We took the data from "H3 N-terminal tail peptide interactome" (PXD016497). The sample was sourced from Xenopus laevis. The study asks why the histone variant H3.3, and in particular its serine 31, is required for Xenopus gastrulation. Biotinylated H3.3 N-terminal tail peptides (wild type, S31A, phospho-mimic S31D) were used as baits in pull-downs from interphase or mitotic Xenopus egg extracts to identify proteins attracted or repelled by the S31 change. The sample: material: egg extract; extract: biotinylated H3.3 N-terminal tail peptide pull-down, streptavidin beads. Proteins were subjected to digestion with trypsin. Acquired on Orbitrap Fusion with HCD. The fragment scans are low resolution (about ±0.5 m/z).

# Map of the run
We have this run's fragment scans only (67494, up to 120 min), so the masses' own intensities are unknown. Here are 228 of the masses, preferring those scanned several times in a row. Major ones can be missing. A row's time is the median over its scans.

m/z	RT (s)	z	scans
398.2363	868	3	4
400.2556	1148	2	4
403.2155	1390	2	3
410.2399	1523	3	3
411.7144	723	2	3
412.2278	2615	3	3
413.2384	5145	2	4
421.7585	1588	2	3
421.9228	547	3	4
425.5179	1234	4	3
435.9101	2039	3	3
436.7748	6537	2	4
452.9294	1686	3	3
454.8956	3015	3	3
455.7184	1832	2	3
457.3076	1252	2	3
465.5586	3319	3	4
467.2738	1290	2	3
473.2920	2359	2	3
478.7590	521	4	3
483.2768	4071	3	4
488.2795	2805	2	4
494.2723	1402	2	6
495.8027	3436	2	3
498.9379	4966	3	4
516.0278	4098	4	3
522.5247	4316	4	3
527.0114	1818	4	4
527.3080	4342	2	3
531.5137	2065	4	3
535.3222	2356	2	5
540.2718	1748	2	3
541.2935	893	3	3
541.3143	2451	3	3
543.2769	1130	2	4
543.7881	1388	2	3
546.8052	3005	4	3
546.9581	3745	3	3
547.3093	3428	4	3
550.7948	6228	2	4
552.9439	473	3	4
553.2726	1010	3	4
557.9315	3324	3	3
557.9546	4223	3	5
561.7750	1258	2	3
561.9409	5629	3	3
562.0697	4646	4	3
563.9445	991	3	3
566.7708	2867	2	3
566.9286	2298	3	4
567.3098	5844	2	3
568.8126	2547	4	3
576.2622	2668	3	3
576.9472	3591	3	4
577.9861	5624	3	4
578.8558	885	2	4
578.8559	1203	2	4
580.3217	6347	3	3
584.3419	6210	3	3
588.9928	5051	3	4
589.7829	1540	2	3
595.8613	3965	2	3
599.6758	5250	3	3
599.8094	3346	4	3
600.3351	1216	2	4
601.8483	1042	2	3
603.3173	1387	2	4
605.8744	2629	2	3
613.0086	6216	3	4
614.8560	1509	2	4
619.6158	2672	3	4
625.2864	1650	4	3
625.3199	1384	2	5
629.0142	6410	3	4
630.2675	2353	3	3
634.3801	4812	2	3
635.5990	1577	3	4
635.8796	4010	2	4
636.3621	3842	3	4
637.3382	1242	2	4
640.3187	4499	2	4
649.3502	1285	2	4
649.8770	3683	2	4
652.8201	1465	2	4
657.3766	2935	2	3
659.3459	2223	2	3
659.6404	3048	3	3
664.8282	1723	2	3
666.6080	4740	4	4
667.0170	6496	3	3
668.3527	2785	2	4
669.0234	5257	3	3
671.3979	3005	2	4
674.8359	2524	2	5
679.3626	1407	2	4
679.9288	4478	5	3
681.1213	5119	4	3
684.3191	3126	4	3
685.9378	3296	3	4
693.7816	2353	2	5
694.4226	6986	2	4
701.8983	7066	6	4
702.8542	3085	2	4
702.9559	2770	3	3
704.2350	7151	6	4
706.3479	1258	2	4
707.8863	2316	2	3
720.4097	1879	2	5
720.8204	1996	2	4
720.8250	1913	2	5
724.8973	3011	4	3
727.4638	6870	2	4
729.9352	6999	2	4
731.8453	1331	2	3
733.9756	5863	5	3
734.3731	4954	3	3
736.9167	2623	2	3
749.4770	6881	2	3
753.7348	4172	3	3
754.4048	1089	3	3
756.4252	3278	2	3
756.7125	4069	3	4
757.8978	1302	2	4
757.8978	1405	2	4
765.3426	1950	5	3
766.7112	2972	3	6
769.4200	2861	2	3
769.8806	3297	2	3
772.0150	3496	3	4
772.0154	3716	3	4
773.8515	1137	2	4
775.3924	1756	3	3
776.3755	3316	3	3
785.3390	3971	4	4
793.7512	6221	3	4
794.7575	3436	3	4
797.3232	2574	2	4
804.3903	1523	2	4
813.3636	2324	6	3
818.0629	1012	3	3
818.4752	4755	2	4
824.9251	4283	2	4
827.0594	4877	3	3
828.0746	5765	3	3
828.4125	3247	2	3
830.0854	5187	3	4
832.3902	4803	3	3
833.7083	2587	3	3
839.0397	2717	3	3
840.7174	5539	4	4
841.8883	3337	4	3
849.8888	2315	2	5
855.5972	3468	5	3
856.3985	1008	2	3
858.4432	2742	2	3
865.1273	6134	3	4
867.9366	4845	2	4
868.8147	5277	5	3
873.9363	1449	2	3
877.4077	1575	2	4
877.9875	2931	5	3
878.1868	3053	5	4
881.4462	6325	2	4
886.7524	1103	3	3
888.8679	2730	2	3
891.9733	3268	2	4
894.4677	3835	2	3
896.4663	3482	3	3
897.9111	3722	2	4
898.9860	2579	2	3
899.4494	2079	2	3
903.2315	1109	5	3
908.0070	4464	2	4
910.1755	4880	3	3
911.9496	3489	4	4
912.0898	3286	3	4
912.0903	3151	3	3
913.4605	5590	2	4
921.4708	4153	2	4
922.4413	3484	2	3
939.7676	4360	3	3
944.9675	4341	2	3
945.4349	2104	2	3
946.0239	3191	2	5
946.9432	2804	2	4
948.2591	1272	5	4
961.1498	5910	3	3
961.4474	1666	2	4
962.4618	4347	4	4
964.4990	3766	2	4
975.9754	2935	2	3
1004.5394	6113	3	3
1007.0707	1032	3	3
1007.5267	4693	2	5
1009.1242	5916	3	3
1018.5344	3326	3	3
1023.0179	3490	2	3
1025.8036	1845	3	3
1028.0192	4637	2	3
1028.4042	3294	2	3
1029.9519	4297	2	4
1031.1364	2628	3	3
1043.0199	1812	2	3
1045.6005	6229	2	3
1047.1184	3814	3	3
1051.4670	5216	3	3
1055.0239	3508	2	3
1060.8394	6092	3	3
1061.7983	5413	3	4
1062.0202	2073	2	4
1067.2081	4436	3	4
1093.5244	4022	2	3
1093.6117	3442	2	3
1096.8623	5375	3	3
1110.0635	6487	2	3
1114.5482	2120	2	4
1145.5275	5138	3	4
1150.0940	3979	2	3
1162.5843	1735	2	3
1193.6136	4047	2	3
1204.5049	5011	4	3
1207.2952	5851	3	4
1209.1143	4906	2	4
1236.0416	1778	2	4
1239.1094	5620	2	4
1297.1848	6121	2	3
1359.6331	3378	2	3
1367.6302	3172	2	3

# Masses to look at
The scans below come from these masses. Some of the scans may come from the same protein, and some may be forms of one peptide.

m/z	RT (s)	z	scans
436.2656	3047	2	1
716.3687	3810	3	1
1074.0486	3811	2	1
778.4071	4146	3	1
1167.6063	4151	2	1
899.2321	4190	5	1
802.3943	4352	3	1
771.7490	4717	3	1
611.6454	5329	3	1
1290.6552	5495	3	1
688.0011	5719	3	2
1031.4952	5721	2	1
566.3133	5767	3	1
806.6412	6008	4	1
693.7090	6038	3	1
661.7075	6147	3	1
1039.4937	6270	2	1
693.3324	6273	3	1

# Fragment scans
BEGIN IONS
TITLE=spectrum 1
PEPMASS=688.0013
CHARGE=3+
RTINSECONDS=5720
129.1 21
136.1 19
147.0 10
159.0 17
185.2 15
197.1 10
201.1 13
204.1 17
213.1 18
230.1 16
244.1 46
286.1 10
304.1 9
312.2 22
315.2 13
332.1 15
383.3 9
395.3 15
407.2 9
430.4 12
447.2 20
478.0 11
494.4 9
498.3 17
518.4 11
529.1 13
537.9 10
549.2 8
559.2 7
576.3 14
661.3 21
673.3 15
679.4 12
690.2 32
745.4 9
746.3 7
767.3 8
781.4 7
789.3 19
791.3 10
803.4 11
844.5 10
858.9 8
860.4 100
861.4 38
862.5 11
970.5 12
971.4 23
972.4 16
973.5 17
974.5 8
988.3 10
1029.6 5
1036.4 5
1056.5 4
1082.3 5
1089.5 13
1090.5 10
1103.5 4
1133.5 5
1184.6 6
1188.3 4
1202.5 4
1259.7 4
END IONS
Assignment: DPVWYQALTQGLNEDQGK
Probability: 99%
Protein: Importin 7 L homeolog (ipo7.L, O42480)
Annotation: 860.4 = y8 or b7 | 690.2 = y6 | 971.4 = y9-NH3 | 312.2 = b3 | 129.1 = y1-H2O | 661.3 = b5 | 447.2 = y4 | 136.1 = imm(Y) | 789.3 = b6 | 213.1 = b2 | 159.0 = imm(W) | 204.1 = y2 | 498.3 = b4 | 973.5 = b8 | 972.4 = y9-NH3+i | 185.2 = a2 | 332.1 = y3 | 673.3 = y6-NH3 | 576.3 = y5 | 1089.5 = y10 | 315.2 = y3-NH3 | 970.5 = y9-H2O | 803.4 = y7 | 147.0 = y1 | 1090.5 = y10+i | 537.9 = b9^2 | 974.5 = b8+i | 559.2 = y5-NH3 | 1056.5 = b9-H2O | 1259.7 = b11

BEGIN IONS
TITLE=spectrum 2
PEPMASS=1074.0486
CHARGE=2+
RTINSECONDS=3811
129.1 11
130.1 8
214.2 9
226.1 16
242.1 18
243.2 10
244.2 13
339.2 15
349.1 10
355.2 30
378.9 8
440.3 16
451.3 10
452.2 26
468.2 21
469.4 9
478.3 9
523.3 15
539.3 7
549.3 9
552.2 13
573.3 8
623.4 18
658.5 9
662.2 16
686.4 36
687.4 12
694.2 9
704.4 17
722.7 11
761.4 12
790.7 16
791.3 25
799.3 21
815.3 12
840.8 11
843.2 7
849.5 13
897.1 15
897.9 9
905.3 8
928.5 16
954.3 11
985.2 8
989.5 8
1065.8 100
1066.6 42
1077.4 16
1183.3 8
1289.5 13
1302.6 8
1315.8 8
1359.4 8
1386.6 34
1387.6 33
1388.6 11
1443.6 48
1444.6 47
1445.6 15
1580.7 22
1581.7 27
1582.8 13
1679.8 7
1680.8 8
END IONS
Assignment: QLIIVHGPPDATQDLAEACR
Probability: 99%
Protein: Cleavage and polyadenylation specificity factor subunit 2 (cpsf2, Q9W799)
Annotation: 1443.6 = y14 | 1444.6 = y14+i | 686.4 = b6-H2O | 1386.6 = y13 | 1387.6 = y13+i | 355.2 = b3 | 1581.7 = b15-NH3 | 1580.7 = y15 | 468.2 = b4 | 242.1 = b2 | 704.4 = b6 | 440.3 = a4 | 662.2 = y6 | 1077.4 = y10 | 897.1 = y17^2 | 1289.5 = y12 | 1582.8 = b15-NH3+i | 761.4 = b7 | 840.8 = y16^2 | 349.1 = y3 | 451.3 = b4-NH3 | 478.3 = y4 | 214.2 = a2 | 549.3 = y5 | 989.5 = y9-NH3 | 1680.8 = y16+i | 905.3 = y8 | 1679.8 = y16

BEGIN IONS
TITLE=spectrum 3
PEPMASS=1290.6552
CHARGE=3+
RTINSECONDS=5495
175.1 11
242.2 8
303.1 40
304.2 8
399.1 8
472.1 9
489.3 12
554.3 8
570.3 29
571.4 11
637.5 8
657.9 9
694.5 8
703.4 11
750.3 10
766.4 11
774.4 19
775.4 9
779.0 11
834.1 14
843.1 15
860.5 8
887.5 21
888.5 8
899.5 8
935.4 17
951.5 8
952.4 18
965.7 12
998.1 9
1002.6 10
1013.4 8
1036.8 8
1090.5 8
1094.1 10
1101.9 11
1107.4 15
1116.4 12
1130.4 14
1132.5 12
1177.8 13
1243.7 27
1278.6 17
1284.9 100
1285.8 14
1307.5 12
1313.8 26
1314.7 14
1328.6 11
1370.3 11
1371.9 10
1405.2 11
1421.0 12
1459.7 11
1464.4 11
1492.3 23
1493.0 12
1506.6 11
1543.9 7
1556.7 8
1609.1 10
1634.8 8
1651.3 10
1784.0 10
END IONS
Assignment: LQGRDPVWYQALTQGLN(deam)EDQGKQLQDIATLADQR
Probability: 30%
Next best: LQGRDPVWYQALTQGLNEDQ(deam)GKQLQDIATLADQR, probability 25%; LQGRDPVWYQALTQ(deam)GLNEDQGKQLQDIATLADQR, probability 25%; LQGRDPVWYQALTQGLNEDQGKQLQDIATLADQR with an M+1 precursor, probability 10%
Protein: Importin 7 L homeolog (ipo7.L, O42480)
Annotation, assuming the first: 1284.9 = parent-H2O^3 | 303.1 = y2 | 570.3 = b5 | 1243.7 = y11 | 1492.3 = b26^2 | 887.5 = y8 | 774.4 = y7 | 952.4 = b8 | 1278.6 = y23^2 | 935.4 = b8-NH3 | 1107.4 = y20^2 | 843.1 = y15^2 | 1130.4 = y10 | 489.3 = y4 | 175.1 = y1 | 571.4 = b5+i | 779.0 = y14^2 | 703.4 = y6 | 1459.7 = y26^2 | 766.4 = b7 | 1002.6 = y9 | 750.3 = y13^2 | 657.9 = b11^2 | 472.1 = y4-NH3 | 775.4 = y7+i | 1090.5 = b29^3 | 888.5 = y8+i | 1634.8 = b29^2 | 1013.4 = y18-H2O^2 | 242.2 = b2 | 1556.7 = y14 | 1543.9 = y27-H2O^2

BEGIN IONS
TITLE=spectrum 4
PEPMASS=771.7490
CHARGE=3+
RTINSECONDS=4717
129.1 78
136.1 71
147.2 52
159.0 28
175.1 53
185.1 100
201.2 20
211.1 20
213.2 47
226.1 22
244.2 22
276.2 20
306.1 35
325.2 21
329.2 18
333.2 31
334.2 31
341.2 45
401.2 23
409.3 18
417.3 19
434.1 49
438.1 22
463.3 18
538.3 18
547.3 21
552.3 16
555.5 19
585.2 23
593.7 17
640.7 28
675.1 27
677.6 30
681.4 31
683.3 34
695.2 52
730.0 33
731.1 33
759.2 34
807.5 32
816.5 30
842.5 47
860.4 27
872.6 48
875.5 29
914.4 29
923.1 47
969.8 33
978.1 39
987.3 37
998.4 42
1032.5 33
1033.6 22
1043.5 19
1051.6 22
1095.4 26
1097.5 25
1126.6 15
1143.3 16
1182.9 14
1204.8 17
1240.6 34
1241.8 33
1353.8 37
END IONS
Assignment: VLQQTLNYLNQGVSHALTWK
Probability: 99%
Protein: a variant or close relative of Importin 7 L homeolog (ipo7.L, O42480)
Annotation: 185.1 = a2 | 129.1 = y1-H2O | 136.1 = imm(Y) | 147.2 = y1 | 434.1 = y3 | 872.6 = y15^2 | 842.5 = y7 | 923.1 = y16^2 | 213.2 = b2 | 341.2 = b3 | 998.4 = y9 | 987.3 = y17^2 | 1353.8 = y12 | 1240.6 = y11 | 683.3 = b6 | 759.2 = y13^2 | 1241.8 = y11+i | 333.2 = y2 | 677.6 = y12^2 | 914.4 = y16-NH3^2 or y16-H2O^2 | 159.0 = imm(W) | 585.2 = b10-H2O^2 | 547.3 = y4 | 417.3 = y3-NH3 | 552.3 = b5-H2O | 1126.6 = y10

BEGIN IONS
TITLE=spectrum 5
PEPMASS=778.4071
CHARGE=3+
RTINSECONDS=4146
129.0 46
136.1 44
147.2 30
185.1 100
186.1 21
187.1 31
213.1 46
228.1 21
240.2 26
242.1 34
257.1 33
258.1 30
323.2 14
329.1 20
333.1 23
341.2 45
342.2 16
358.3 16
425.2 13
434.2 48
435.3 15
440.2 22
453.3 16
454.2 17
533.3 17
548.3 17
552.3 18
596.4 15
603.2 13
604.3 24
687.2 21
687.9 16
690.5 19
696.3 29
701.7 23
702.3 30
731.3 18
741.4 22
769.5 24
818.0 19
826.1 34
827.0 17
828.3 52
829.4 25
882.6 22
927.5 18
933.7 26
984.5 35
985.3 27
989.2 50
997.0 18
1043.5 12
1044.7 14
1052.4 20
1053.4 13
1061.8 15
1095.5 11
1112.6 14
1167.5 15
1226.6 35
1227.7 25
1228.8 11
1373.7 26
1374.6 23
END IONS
Assignment: VLQQTLNYFNQGVSHAVTWK
Probability: 99%
Protein: Importin 7 L homeolog (ipo7.L, O42480)
Annotation: 185.1 = a2 | 828.3 = y7 | 434.2 = y3 | 213.1 = b2 | 129.0 = y1-H2O | 341.2 = b3 | 136.1 = imm(Y) | 1226.6 = y11 | 984.5 = y9 | 826.1 = y14^2 | 147.2 = y1 | 985.3 = y9+i | 1373.7 = y12 | 829.4 = y7+i | 1227.7 = y11+i | 604.3 = y5 | 1374.6 = y12+i | 333.1 = y2 | 882.6 = y15^2 | 741.4 = y6 | 687.2 = y12^2 | 927.5 = y8 | 552.3 = b5-H2O | 997.0 = y17^2 | 533.3 = y4 | 435.3 = y3+i | 1112.6 = y10 | 323.2 = b3-H2O | 1095.5 = y10-NH3

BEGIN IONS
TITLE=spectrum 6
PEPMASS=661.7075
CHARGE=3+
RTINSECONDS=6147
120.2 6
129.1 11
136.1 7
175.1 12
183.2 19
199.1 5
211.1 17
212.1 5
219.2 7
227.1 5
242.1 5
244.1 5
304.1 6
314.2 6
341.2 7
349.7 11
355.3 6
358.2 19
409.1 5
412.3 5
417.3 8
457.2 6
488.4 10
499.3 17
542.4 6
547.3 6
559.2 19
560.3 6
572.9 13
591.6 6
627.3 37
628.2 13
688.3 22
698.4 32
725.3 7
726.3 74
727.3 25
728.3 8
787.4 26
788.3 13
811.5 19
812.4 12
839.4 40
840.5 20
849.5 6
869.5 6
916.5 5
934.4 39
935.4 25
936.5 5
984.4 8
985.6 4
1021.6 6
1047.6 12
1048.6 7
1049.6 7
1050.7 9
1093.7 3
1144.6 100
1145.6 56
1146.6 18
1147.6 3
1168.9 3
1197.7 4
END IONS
Assignment: GRGIDQVIPLFVEAALER
Probability: 99%
Protein: Importin 7 L homeolog (ipo7.L, O42480)
Annotation: 1144.6 = y10 | 726.3 = b7 | 1145.6 = y10+i | 839.4 = b8 | 934.4 = y8 | 627.3 = b6 | 698.4 = a7 | 787.4 = y7 | 727.3 = b7+i | 935.4 = y8+i | 688.3 = y6 | 559.2 = y5 | 811.5 = a8 | 499.3 = b5 | 572.9 = y10^2 | 788.3 = y7+i | 628.2 = b6+i | 1047.6 = y9 | 175.1 = y1 | 488.4 = y4 | 417.3 = y3 | 136.1 = b3^2 | 1048.6 = y9+i | 1049.6 = b10 | 314.2 = b6^2 | 304.1 = y2 | 560.3 = y5+i | 916.5 = y8-H2O

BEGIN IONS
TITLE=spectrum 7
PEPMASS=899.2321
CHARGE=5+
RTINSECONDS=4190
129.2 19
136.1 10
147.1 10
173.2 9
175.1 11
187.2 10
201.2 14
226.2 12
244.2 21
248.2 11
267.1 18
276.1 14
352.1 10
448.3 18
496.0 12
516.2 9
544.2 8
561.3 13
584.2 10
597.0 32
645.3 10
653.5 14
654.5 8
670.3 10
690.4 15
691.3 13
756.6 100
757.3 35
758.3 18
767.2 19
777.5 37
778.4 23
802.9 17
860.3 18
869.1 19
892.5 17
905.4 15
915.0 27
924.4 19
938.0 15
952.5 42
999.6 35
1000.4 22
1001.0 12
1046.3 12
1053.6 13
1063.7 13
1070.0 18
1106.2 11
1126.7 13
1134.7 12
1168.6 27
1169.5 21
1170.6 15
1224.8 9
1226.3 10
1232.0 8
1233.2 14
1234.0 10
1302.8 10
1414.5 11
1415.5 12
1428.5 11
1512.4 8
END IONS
Assignment: HENYTIVEQSLTDHNTDPIMHQHLPGQSVDEFSEISITK with an M+2 precursor
Probability: 95%
Protein: Zinc fingers and homeoboxes 3 S homeolog isoform X1 (zhx3.S, A0A8J0TYS6)
Annotation: 952.5 = b24^3 | 777.5 = y7 | 999.6 = b17^2 | 1168.6 = y10 | 778.4 = y7+i | 1169.5 = y10+i | 129.2 = y1-H2O | 924.4 = y8 | 869.1 = b22^3 | 267.1 = b2 | 448.3 = y4 | 690.4 = y6 | 561.3 = y5 | 1053.6 = y9 | 248.2 = y2 | 645.3 = b5 | 147.1 = y1 | 1302.8 = b22^2 | 136.1 = imm(Y) | 516.2 = a4 | 544.2 = b4

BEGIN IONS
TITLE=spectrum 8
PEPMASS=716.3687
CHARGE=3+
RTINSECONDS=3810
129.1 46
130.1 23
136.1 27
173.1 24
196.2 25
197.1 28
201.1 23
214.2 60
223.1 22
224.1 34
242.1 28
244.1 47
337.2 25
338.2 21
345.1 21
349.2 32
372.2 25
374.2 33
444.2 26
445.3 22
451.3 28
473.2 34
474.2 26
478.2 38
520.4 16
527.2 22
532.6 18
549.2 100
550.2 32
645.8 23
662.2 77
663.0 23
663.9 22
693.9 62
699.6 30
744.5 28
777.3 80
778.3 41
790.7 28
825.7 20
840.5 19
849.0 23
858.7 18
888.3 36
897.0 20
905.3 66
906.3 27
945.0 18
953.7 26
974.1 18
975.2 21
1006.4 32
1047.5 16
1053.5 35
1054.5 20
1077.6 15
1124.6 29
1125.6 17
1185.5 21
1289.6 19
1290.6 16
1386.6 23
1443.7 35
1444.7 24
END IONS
Same neutral mass as scan 2, in a different charge state and at about the same time. Shared peaks include scan 2's y5, y6, y8, y10, y12, y13, y14 and y17^2.
Assignment: QLIIVHGPPDATQDLAEACR
Probability: 99%
Protein: Cleavage and polyadenylation specificity factor subunit 2 (cpsf2, Q9W799)
Annotation: 549.2 = y5 | 777.3 = y7 | 662.2 = y6 | 905.3 = y8 | 693.9 = y13^2 | 214.2 = a2 | 778.3 = y7+i | 478.2 = y4 | 1443.7 = y14 | 224.1 = b2-H2O | 349.2 = y3 | 550.2 = y5+i | 1006.4 = y9 | 1124.6 = b11-NH3 | 242.1 = b2 | 744.5 = b7-NH3 | 451.3 = b4-NH3 | 906.3 = y8+i | 953.7 = y18^2 | 337.2 = b3-H2O | 1444.7 = y14+i | 663.0 = y6+i | 645.8 = y12^2 | 1386.6 = y13 | 897.0 = y17^2 | 1289.6 = y12 | 840.5 = y16^2 or b8-H2O | 1125.6 = b11-NH3+i | 1290.6 = y12+i | 1077.6 = y10

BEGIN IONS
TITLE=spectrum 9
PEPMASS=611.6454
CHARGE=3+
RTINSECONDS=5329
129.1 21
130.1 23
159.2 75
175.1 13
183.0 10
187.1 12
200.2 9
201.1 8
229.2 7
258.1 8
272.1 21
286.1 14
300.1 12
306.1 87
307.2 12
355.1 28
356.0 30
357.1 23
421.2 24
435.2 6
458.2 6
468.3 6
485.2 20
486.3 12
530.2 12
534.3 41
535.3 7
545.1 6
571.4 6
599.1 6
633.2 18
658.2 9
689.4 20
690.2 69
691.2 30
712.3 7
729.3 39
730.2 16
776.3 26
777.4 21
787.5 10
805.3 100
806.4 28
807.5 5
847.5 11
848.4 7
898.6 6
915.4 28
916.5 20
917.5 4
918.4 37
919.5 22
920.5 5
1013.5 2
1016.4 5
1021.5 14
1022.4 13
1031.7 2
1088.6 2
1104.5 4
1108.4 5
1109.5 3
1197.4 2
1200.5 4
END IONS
Assignment: AKDTELAWIDGVLDMR
Probability: 99%
Protein: Cleavage and polyadenylation specificity factor subunit 2 (cpsf2, Q9W799)
Annotation: 805.3 = y7 | 306.1 = y2 | 159.2 = imm(W) | 690.2 = y6 | 534.3 = y4 | 729.3 = b7 | 918.4 = y8 | 691.2 = y6+i | 806.4 = y7+i | 915.4 = b8 | 421.2 = y3 | 919.5 = y8+i | 916.5 = b8+i | 633.2 = y5 | 730.2 = b7+i | 175.1 = y1 | 183.0 = b2-NH3 | 200.2 = b2 | 658.2 = b6 | 535.3 = y4+i | 712.3 = b7-NH3 | 458.2 = b8^2 | 545.1 = b5 | 1200.5 = b11 | 1104.5 = y9

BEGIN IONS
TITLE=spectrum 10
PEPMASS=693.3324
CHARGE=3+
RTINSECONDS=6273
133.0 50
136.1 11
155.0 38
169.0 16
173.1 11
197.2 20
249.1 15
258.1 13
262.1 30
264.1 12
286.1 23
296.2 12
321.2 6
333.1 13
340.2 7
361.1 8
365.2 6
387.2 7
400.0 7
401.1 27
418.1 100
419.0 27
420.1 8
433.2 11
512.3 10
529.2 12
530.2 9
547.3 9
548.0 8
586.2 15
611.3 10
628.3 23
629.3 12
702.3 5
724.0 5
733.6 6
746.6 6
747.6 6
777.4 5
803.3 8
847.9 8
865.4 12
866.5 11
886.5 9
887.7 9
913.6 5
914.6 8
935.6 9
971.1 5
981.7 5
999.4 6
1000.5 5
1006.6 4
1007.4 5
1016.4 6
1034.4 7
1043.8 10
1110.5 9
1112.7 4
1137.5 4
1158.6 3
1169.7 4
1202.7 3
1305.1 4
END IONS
Assignment: FNAPVVPSTFNFGNPAPGMN
Probability: 99%
Protein: Importin 7 L homeolog (ipo7.L, O42480)
Annotation: 418.1 = y4 | 133.0 = y1 | 262.1 = b2 | 401.1 = y4-NH3 | 419.0 = y4+i | 628.3 = b6 | 586.2 = y6 | 333.1 = b3 | 629.3 = b6+i | 529.2 = b5 | 264.1 = y2 | 611.3 = b6-NH3 | 512.3 = b5-NH3 | 400.0 = y4-H2O | 321.2 = y3 | 913.6 = b9

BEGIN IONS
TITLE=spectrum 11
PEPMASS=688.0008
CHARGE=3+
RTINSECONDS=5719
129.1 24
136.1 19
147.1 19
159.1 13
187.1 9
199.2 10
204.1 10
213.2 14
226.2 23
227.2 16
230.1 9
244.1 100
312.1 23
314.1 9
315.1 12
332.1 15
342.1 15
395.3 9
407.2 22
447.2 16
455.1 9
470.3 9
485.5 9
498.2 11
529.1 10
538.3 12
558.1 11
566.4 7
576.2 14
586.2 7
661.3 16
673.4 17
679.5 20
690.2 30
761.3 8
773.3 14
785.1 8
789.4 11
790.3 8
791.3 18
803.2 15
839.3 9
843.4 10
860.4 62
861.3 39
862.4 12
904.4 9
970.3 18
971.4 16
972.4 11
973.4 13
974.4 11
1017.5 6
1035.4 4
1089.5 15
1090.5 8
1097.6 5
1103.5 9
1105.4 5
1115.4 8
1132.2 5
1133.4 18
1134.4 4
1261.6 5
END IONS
The same precursor as scan 1 and at about the same time. Recurring here: that scan's y1, y2, y3, y4, y5, y6, y7 and y10.
Assignment: DPVWYQALTQGLNEDQGK
Probability: 99%
Protein: Importin 7 L homeolog (ipo7.L, O42480)
Annotation: 860.4 = y8 or b7 | 690.2 = y6 | 129.1 = y1-H2O | 312.1 = b3 | 147.1 = y1 | 136.1 = imm(Y) | 661.3 = b5 | 447.2 = y4 | 803.2 = y7 | 332.1 = y3 | 1089.5 = y10 | 213.2 = b2 | 576.2 = y5 | 973.4 = b8 | 159.1 = imm(W) | 315.1 = y3-NH3 | 498.2 = b4 | 789.4 = b6 | 843.4 = b7-NH3 or y8-NH3 | 204.1 = y2 | 314.1 = y3-H2O | 1090.5 = y10+i | 761.3 = a6

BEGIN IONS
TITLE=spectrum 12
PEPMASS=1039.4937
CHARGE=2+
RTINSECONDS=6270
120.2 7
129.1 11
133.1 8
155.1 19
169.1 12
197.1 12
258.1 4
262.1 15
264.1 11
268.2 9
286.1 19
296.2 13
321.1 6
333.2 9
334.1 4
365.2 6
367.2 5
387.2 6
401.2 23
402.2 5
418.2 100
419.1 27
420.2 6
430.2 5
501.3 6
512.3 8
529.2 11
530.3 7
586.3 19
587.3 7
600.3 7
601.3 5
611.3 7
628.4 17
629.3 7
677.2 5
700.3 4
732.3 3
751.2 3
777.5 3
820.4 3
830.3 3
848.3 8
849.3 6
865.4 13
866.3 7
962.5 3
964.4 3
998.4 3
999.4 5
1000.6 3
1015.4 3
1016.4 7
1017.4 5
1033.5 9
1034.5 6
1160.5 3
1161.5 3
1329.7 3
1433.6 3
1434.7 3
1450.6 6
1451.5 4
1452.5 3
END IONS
Same neutral mass as scan 10, at another charge and at about the same time. Recurring here: scan 10's b3, b5, b6, y1, y2, y3, y4 and y6.
Assignment: FNAPVVPSTFNFGNPAPGMN
Probability: 99%
Protein: Importin 7 L homeolog (ipo7.L, O42480)
Annotation: 418.2 = y4 | 419.1 = y4+i | 401.2 = y4-NH3 | 586.3 = y6 | 628.4 = b6 | 262.1 = b2 | 264.1 = y2 | 529.2 = b5 | 333.2 = b3 | 133.1 = y1 | 512.3 = b5-NH3 | 600.3 = a6 | 587.3 = y6+i | 629.3 = b6+i | 611.3 = b6-NH3 | 501.3 = a5 | 1450.6 = y14 | 321.1 = y3 | 430.2 = b4 | 1451.5 = y14+i | 700.3 = y7 | 1433.6 = y14-NH3 | 1434.7 = y14-NH3+i

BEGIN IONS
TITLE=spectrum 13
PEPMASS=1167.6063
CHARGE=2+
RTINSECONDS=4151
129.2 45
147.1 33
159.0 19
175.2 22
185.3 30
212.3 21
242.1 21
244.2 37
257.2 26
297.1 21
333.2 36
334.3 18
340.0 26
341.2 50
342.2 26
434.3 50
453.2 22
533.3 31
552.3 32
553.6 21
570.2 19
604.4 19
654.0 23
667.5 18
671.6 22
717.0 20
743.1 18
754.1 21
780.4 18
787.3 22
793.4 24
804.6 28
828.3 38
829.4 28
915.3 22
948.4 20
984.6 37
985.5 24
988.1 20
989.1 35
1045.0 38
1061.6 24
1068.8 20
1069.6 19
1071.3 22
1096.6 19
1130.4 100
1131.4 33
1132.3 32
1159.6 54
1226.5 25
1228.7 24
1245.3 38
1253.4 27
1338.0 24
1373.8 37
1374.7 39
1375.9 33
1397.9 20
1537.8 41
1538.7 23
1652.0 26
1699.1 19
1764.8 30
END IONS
Assignment: VLQQTLNYFNQGVSHAVTWK with an M+1 precursor
Probability: 75%
Next best: VLQQTLNYFNQ(deam)GVSHAVTWK, probability 10%; VLQQTLNYFN(deam)QGVSHAVTWK, probability 5%; VLQQTLN(deam)YFNQGVSHAVTWK, probability 5%
Protein: Importin 7 L homeolog (ipo7.L, O42480)
Annotation, assuming the first: 341.2 = b3 | 434.3 = y3 | 129.2 = y1-H2O | 1374.7 = y12+i | 828.3 = y7 | 984.6 = y9 | 1373.8 = y12 | 333.2 = y2 | 147.1 = y1 | 552.3 = b5-H2O | 533.3 = y4 | 185.3 = a2 | 1226.5 = y11 | 985.5 = y9+i | 988.1 = y17-H2O^2 | 604.4 = y5 | 159.0 = imm(W) | 780.4 = b7-NH3

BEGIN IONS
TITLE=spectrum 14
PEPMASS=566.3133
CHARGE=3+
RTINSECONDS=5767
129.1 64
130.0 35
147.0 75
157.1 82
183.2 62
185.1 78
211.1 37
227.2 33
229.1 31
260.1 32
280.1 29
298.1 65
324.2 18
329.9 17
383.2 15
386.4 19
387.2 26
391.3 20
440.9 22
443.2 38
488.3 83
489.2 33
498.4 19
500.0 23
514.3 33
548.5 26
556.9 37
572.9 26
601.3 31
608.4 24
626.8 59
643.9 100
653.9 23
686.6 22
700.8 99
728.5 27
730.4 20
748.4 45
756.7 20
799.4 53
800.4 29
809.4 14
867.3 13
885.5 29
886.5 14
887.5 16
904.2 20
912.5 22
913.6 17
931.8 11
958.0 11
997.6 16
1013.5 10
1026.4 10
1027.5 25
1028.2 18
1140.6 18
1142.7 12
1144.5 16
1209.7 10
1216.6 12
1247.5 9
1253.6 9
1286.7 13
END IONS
Assignment: SPLIAAMQHFLPMLK
Probability: 99%
Protein: Importin 7 L homeolog (ipo7.L, O42480)
Annotation: 643.9 = y11^2 | 700.8 = y12^2 | 488.3 = y4 | 157.1 = a2 | 185.1 = b2 | 147.0 = y1 | 298.1 = b3 | 129.1 = y1-H2O | 748.4 = y6 | 443.2 = y7^2 | 489.2 = y4+i | 260.1 = y2 | 601.3 = y5 | 280.1 = b3-H2O | 885.5 = y7 | 572.9 = y9^2 | 608.4 = y10^2 | 653.9 = b12^2 | 391.3 = y3 | 730.4 = y6-H2O | 1144.5 = y9 | 886.5 = y7+i | 1286.7 = y11 | 1209.7 = b11 | 1013.5 = y8

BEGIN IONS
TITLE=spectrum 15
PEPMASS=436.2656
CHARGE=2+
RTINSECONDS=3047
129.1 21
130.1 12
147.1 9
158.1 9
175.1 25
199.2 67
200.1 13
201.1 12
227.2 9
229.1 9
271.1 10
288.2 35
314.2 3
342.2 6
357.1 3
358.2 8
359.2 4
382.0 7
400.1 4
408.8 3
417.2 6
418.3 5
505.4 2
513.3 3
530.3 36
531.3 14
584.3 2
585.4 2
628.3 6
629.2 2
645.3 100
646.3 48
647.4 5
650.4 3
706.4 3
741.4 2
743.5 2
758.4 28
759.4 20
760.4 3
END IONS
Assignment: IIDIELR
Probability: 99%
Protein: Cleavage and polyadenylation specificity factor subunit 2 (cpsf2, Q9W799)
Annotation: 645.3 = y5 | 199.2 = a2 | 646.3 = y5+i | 530.3 = y4 | 288.2 = y2 | 758.4 = y6 | 175.1 = y1 | 531.3 = y4+i | 271.1 = y2-NH3 | 158.1 = y1-NH3 | 227.2 = b2 | 342.2 = b3 | 417.2 = y3 | 628.3 = y5-NH3 | 400.1 = y3-NH3 | 314.2 = a3 | 513.3 = y4-NH3 | 584.3 = b5 | 629.2 = y5-NH3+i | 741.4 = y6-NH3

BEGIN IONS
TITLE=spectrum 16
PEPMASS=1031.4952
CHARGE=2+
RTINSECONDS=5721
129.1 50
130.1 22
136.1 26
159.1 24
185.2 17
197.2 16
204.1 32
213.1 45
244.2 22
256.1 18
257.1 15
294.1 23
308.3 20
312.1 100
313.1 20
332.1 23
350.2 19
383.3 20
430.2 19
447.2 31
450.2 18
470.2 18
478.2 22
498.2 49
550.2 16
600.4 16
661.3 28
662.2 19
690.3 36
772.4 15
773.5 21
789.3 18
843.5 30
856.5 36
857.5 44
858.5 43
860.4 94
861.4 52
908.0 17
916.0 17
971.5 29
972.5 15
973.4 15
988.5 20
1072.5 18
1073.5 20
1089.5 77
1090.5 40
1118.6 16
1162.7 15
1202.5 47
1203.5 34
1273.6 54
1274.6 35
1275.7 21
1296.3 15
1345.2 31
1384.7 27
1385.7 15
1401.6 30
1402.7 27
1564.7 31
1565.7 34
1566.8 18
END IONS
Same neutral mass as scan 11, in a different charge state and at about the same time. The peaks in common include scan 11's b5, b6, b8, y2, y3, y4, y6 and y10.
Assignment: DPVWYQALTQGLNEDQGK
Probability: 99%
Protein: Importin 7 L homeolog (ipo7.L, O42480)
Annotation: 312.1 = b3 | 860.4 = y8 or b7 | 1089.5 = y10 | 1273.6 = y12 | 129.1 = y1-H2O | 498.2 = b4 | 1202.5 = y11 | 213.1 = b2 | 1090.5 = y10+i | 690.3 = y6 | 1274.6 = y12+i | 1565.7 = y14+i | 1203.5 = y11+i | 204.1 = y2 | 1564.7 = y14 | 447.2 = y4 | 1401.6 = y13 | 971.5 = y9-NH3 | 661.3 = b5 | 1402.7 = y13+i | 1384.7 = y13-NH3 | 136.1 = imm(Y) | 159.1 = imm(W) | 294.1 = b3-H2O | 332.1 = y3 | 988.5 = y9 | 430.2 = y4-NH3 | 470.2 = a4 | 1072.5 = y10-NH3 | 789.3 = b6 | 972.5 = y9-NH3+i | 973.4 = b8 | 772.4 = b6-NH3 | 1385.7 = y13-NH3+i

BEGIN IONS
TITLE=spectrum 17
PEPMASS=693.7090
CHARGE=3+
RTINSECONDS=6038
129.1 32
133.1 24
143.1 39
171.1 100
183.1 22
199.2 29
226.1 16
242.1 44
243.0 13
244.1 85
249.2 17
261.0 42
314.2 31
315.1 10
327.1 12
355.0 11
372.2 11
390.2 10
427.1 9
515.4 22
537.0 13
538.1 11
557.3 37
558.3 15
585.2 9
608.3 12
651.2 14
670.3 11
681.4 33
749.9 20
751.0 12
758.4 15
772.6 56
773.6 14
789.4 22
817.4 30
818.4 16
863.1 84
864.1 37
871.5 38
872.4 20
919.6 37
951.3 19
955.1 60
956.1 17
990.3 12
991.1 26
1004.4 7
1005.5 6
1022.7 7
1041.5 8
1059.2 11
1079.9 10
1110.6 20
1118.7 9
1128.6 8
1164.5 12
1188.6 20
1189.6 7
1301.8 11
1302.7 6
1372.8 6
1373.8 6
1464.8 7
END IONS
Assignment: VAALFTDLREEILAFENK
Probability: 99%
Protein: Uncharacterized protein LOC414660 (XB5765006.S, A0A8J0PTJ8)
Annotation: 171.1 = b2 | 863.1 = y14^2 | 955.1 = y16^2 | 242.1 = b3 | 261.0 = y2 | 143.1 = a2 | 919.6 = y15^2 | 681.4 = y11^2 | 129.1 = y1-H2O | 817.4 = y7-NH3 | 789.4 = y13^2 | 818.4 = y7-NH3+i | 990.3 = y17^2 | 608.3 = y5 | 327.1 = a4 | 355.0 = b4 | 372.2 = y3-H2O | 390.2 = y3 | 585.2 = b6-H2O

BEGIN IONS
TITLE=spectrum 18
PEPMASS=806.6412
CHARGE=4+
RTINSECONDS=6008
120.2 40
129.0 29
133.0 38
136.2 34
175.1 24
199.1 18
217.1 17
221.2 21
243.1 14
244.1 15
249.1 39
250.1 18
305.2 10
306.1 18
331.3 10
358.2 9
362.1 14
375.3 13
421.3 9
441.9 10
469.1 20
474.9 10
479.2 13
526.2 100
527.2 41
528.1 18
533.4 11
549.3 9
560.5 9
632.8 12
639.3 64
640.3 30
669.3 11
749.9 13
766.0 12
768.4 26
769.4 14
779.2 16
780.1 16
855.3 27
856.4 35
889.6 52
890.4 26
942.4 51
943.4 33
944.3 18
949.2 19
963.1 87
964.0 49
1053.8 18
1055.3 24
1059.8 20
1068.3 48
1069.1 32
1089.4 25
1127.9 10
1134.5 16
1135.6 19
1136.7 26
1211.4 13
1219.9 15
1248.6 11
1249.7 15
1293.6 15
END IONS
Assignment: IYKDQMEFMLQNHVFPLFSSELGYMR
Probability: 99%
Protein: Importin 7 L homeolog (ipo7.L, O42480)
Annotation: 526.2 = y4 | 963.1 = y16^2 or b15^2 | 639.3 = y5 | 889.6 = b14^2 | 942.4 = y8 | 1068.3 = b17^2 | 527.2 = y4+i | 120.2 = imm(F) | 249.1 = a2 | 136.2 = imm(Y) | 943.4 = y8+i | 640.3 = y5+i | 855.3 = y7 | 768.4 = y6 | 1089.4 = y9 | 175.1 = y1 | 469.1 = y3 | 306.1 = y2 | 779.2 = b6 | 769.4 = y6+i | 560.5 = b13^3

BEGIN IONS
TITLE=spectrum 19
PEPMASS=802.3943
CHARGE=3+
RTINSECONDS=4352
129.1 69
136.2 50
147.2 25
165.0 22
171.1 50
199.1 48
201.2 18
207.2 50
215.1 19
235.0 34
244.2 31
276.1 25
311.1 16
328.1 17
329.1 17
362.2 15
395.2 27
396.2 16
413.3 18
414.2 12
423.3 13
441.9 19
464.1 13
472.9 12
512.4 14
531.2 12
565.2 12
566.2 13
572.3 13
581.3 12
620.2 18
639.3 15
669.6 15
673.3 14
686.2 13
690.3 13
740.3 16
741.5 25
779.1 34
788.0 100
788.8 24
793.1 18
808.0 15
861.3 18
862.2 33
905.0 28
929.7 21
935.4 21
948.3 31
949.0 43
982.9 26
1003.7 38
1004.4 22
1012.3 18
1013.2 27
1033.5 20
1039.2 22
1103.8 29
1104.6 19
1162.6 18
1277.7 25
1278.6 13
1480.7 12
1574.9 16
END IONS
Assignment: SFFQSSFPTVDEVNSLRSETK
Probability: 99%
Protein: Zinc fingers and homeoboxes 3 S homeolog isoform X1 (zhx3.S, A0A8J0TYS6)
Annotation: 788.0 = y14^2 | 129.1 = y1-H2O | 207.2 = a2 | 1003.7 = y18-H2O^2 | 779.1 = y14-H2O^2 | 235.0 = b2 | 948.3 = y17^2 | 905.0 = y16^2 | 147.2 = y1 | 1277.7 = y11 | 1033.5 = y9 | 861.3 = y15^2 | 1012.3 = b9-NH3 or y18^2 | 620.2 = y5 | 1162.6 = y10 | 1574.9 = y14 | 639.3 = y11^2 | 464.1 = y4 | 1278.6 = y11+i | 565.2 = b10^2

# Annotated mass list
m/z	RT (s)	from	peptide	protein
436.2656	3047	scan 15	IIDIELR	cpsf2
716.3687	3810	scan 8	QLIIVHGPPDATQDLAEACR	cpsf2
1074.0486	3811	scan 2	QLIIVHGPPDATQDLAEACR	cpsf2
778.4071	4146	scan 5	VLQQTLNYFNQGVSHAVTWK	ipo7.L
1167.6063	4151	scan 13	VLQQTLNYFNQGVSHAVTWK with an M+1 precursor (uncertain)	ipo7.L
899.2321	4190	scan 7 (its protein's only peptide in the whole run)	HENYTIVEQSLTDHNTDPIMHQHLPGQSVDEFSEISITK with an M+2 precursor	zhx3.S (rests on one peptide)
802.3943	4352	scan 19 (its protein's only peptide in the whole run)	SFFQSSFPTVDEVNSLRSETK	zhx3.S (rests on one peptide)
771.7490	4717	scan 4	VLQQTLNYLNQGVSHALTWK	a variant or close relative of ipo7.L
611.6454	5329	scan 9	AKDTELAWIDGVLDMR	cpsf2
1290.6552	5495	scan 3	LQGRDPVWYQALTQGLN(deam)EDQGKQLQDIATLADQR (modification uncertain)	ipo7.L
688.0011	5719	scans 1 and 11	DPVWYQALTQGLNEDQGK	ipo7.L
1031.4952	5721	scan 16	DPVWYQALTQGLNEDQGK	ipo7.L
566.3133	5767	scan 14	SPLIAAMQHFLPMLK	ipo7.L
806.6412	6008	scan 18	IYKDQMEFMLQNHVFPLFSSELGYMR	ipo7.L
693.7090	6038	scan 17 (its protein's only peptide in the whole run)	VAALFTDLREEILAFENK	Uncharacterized protein LOC414660 (A0A8J0PTJ8) (rests on one peptide)
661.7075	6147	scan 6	GRGIDQVIPLFVEAALER	ipo7.L
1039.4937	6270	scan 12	FNAPVVPSTFNFGNPAPGMN	ipo7.L
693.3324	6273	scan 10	FNAPVVPSTFNFGNPAPGMN	ipo7.L

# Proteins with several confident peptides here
- Scans 1, 3, 4, 5, 6, 10, 11, 12, 13, 14, 16 and 18: 8 peptides of Importin 7 L homeolog (ipo7.L, O42480) or of its close relatives.
- Scans 2, 8, 9 and 15: 3 peptides of Cleavage and polyadenylation specificity factor subunit 2 (cpsf2, Q9W799). These scans cover residues 376-382, 560-579 and 623-638 of its 783 residues.
- Scans 7 and 19: 2 peptides of Zinc fingers and homeoboxes 3 S homeolog isoform X1 (zhx3.S, A0A8J0TYS6). These scans cover residues 135-173 and 617-637 of its 933 residues.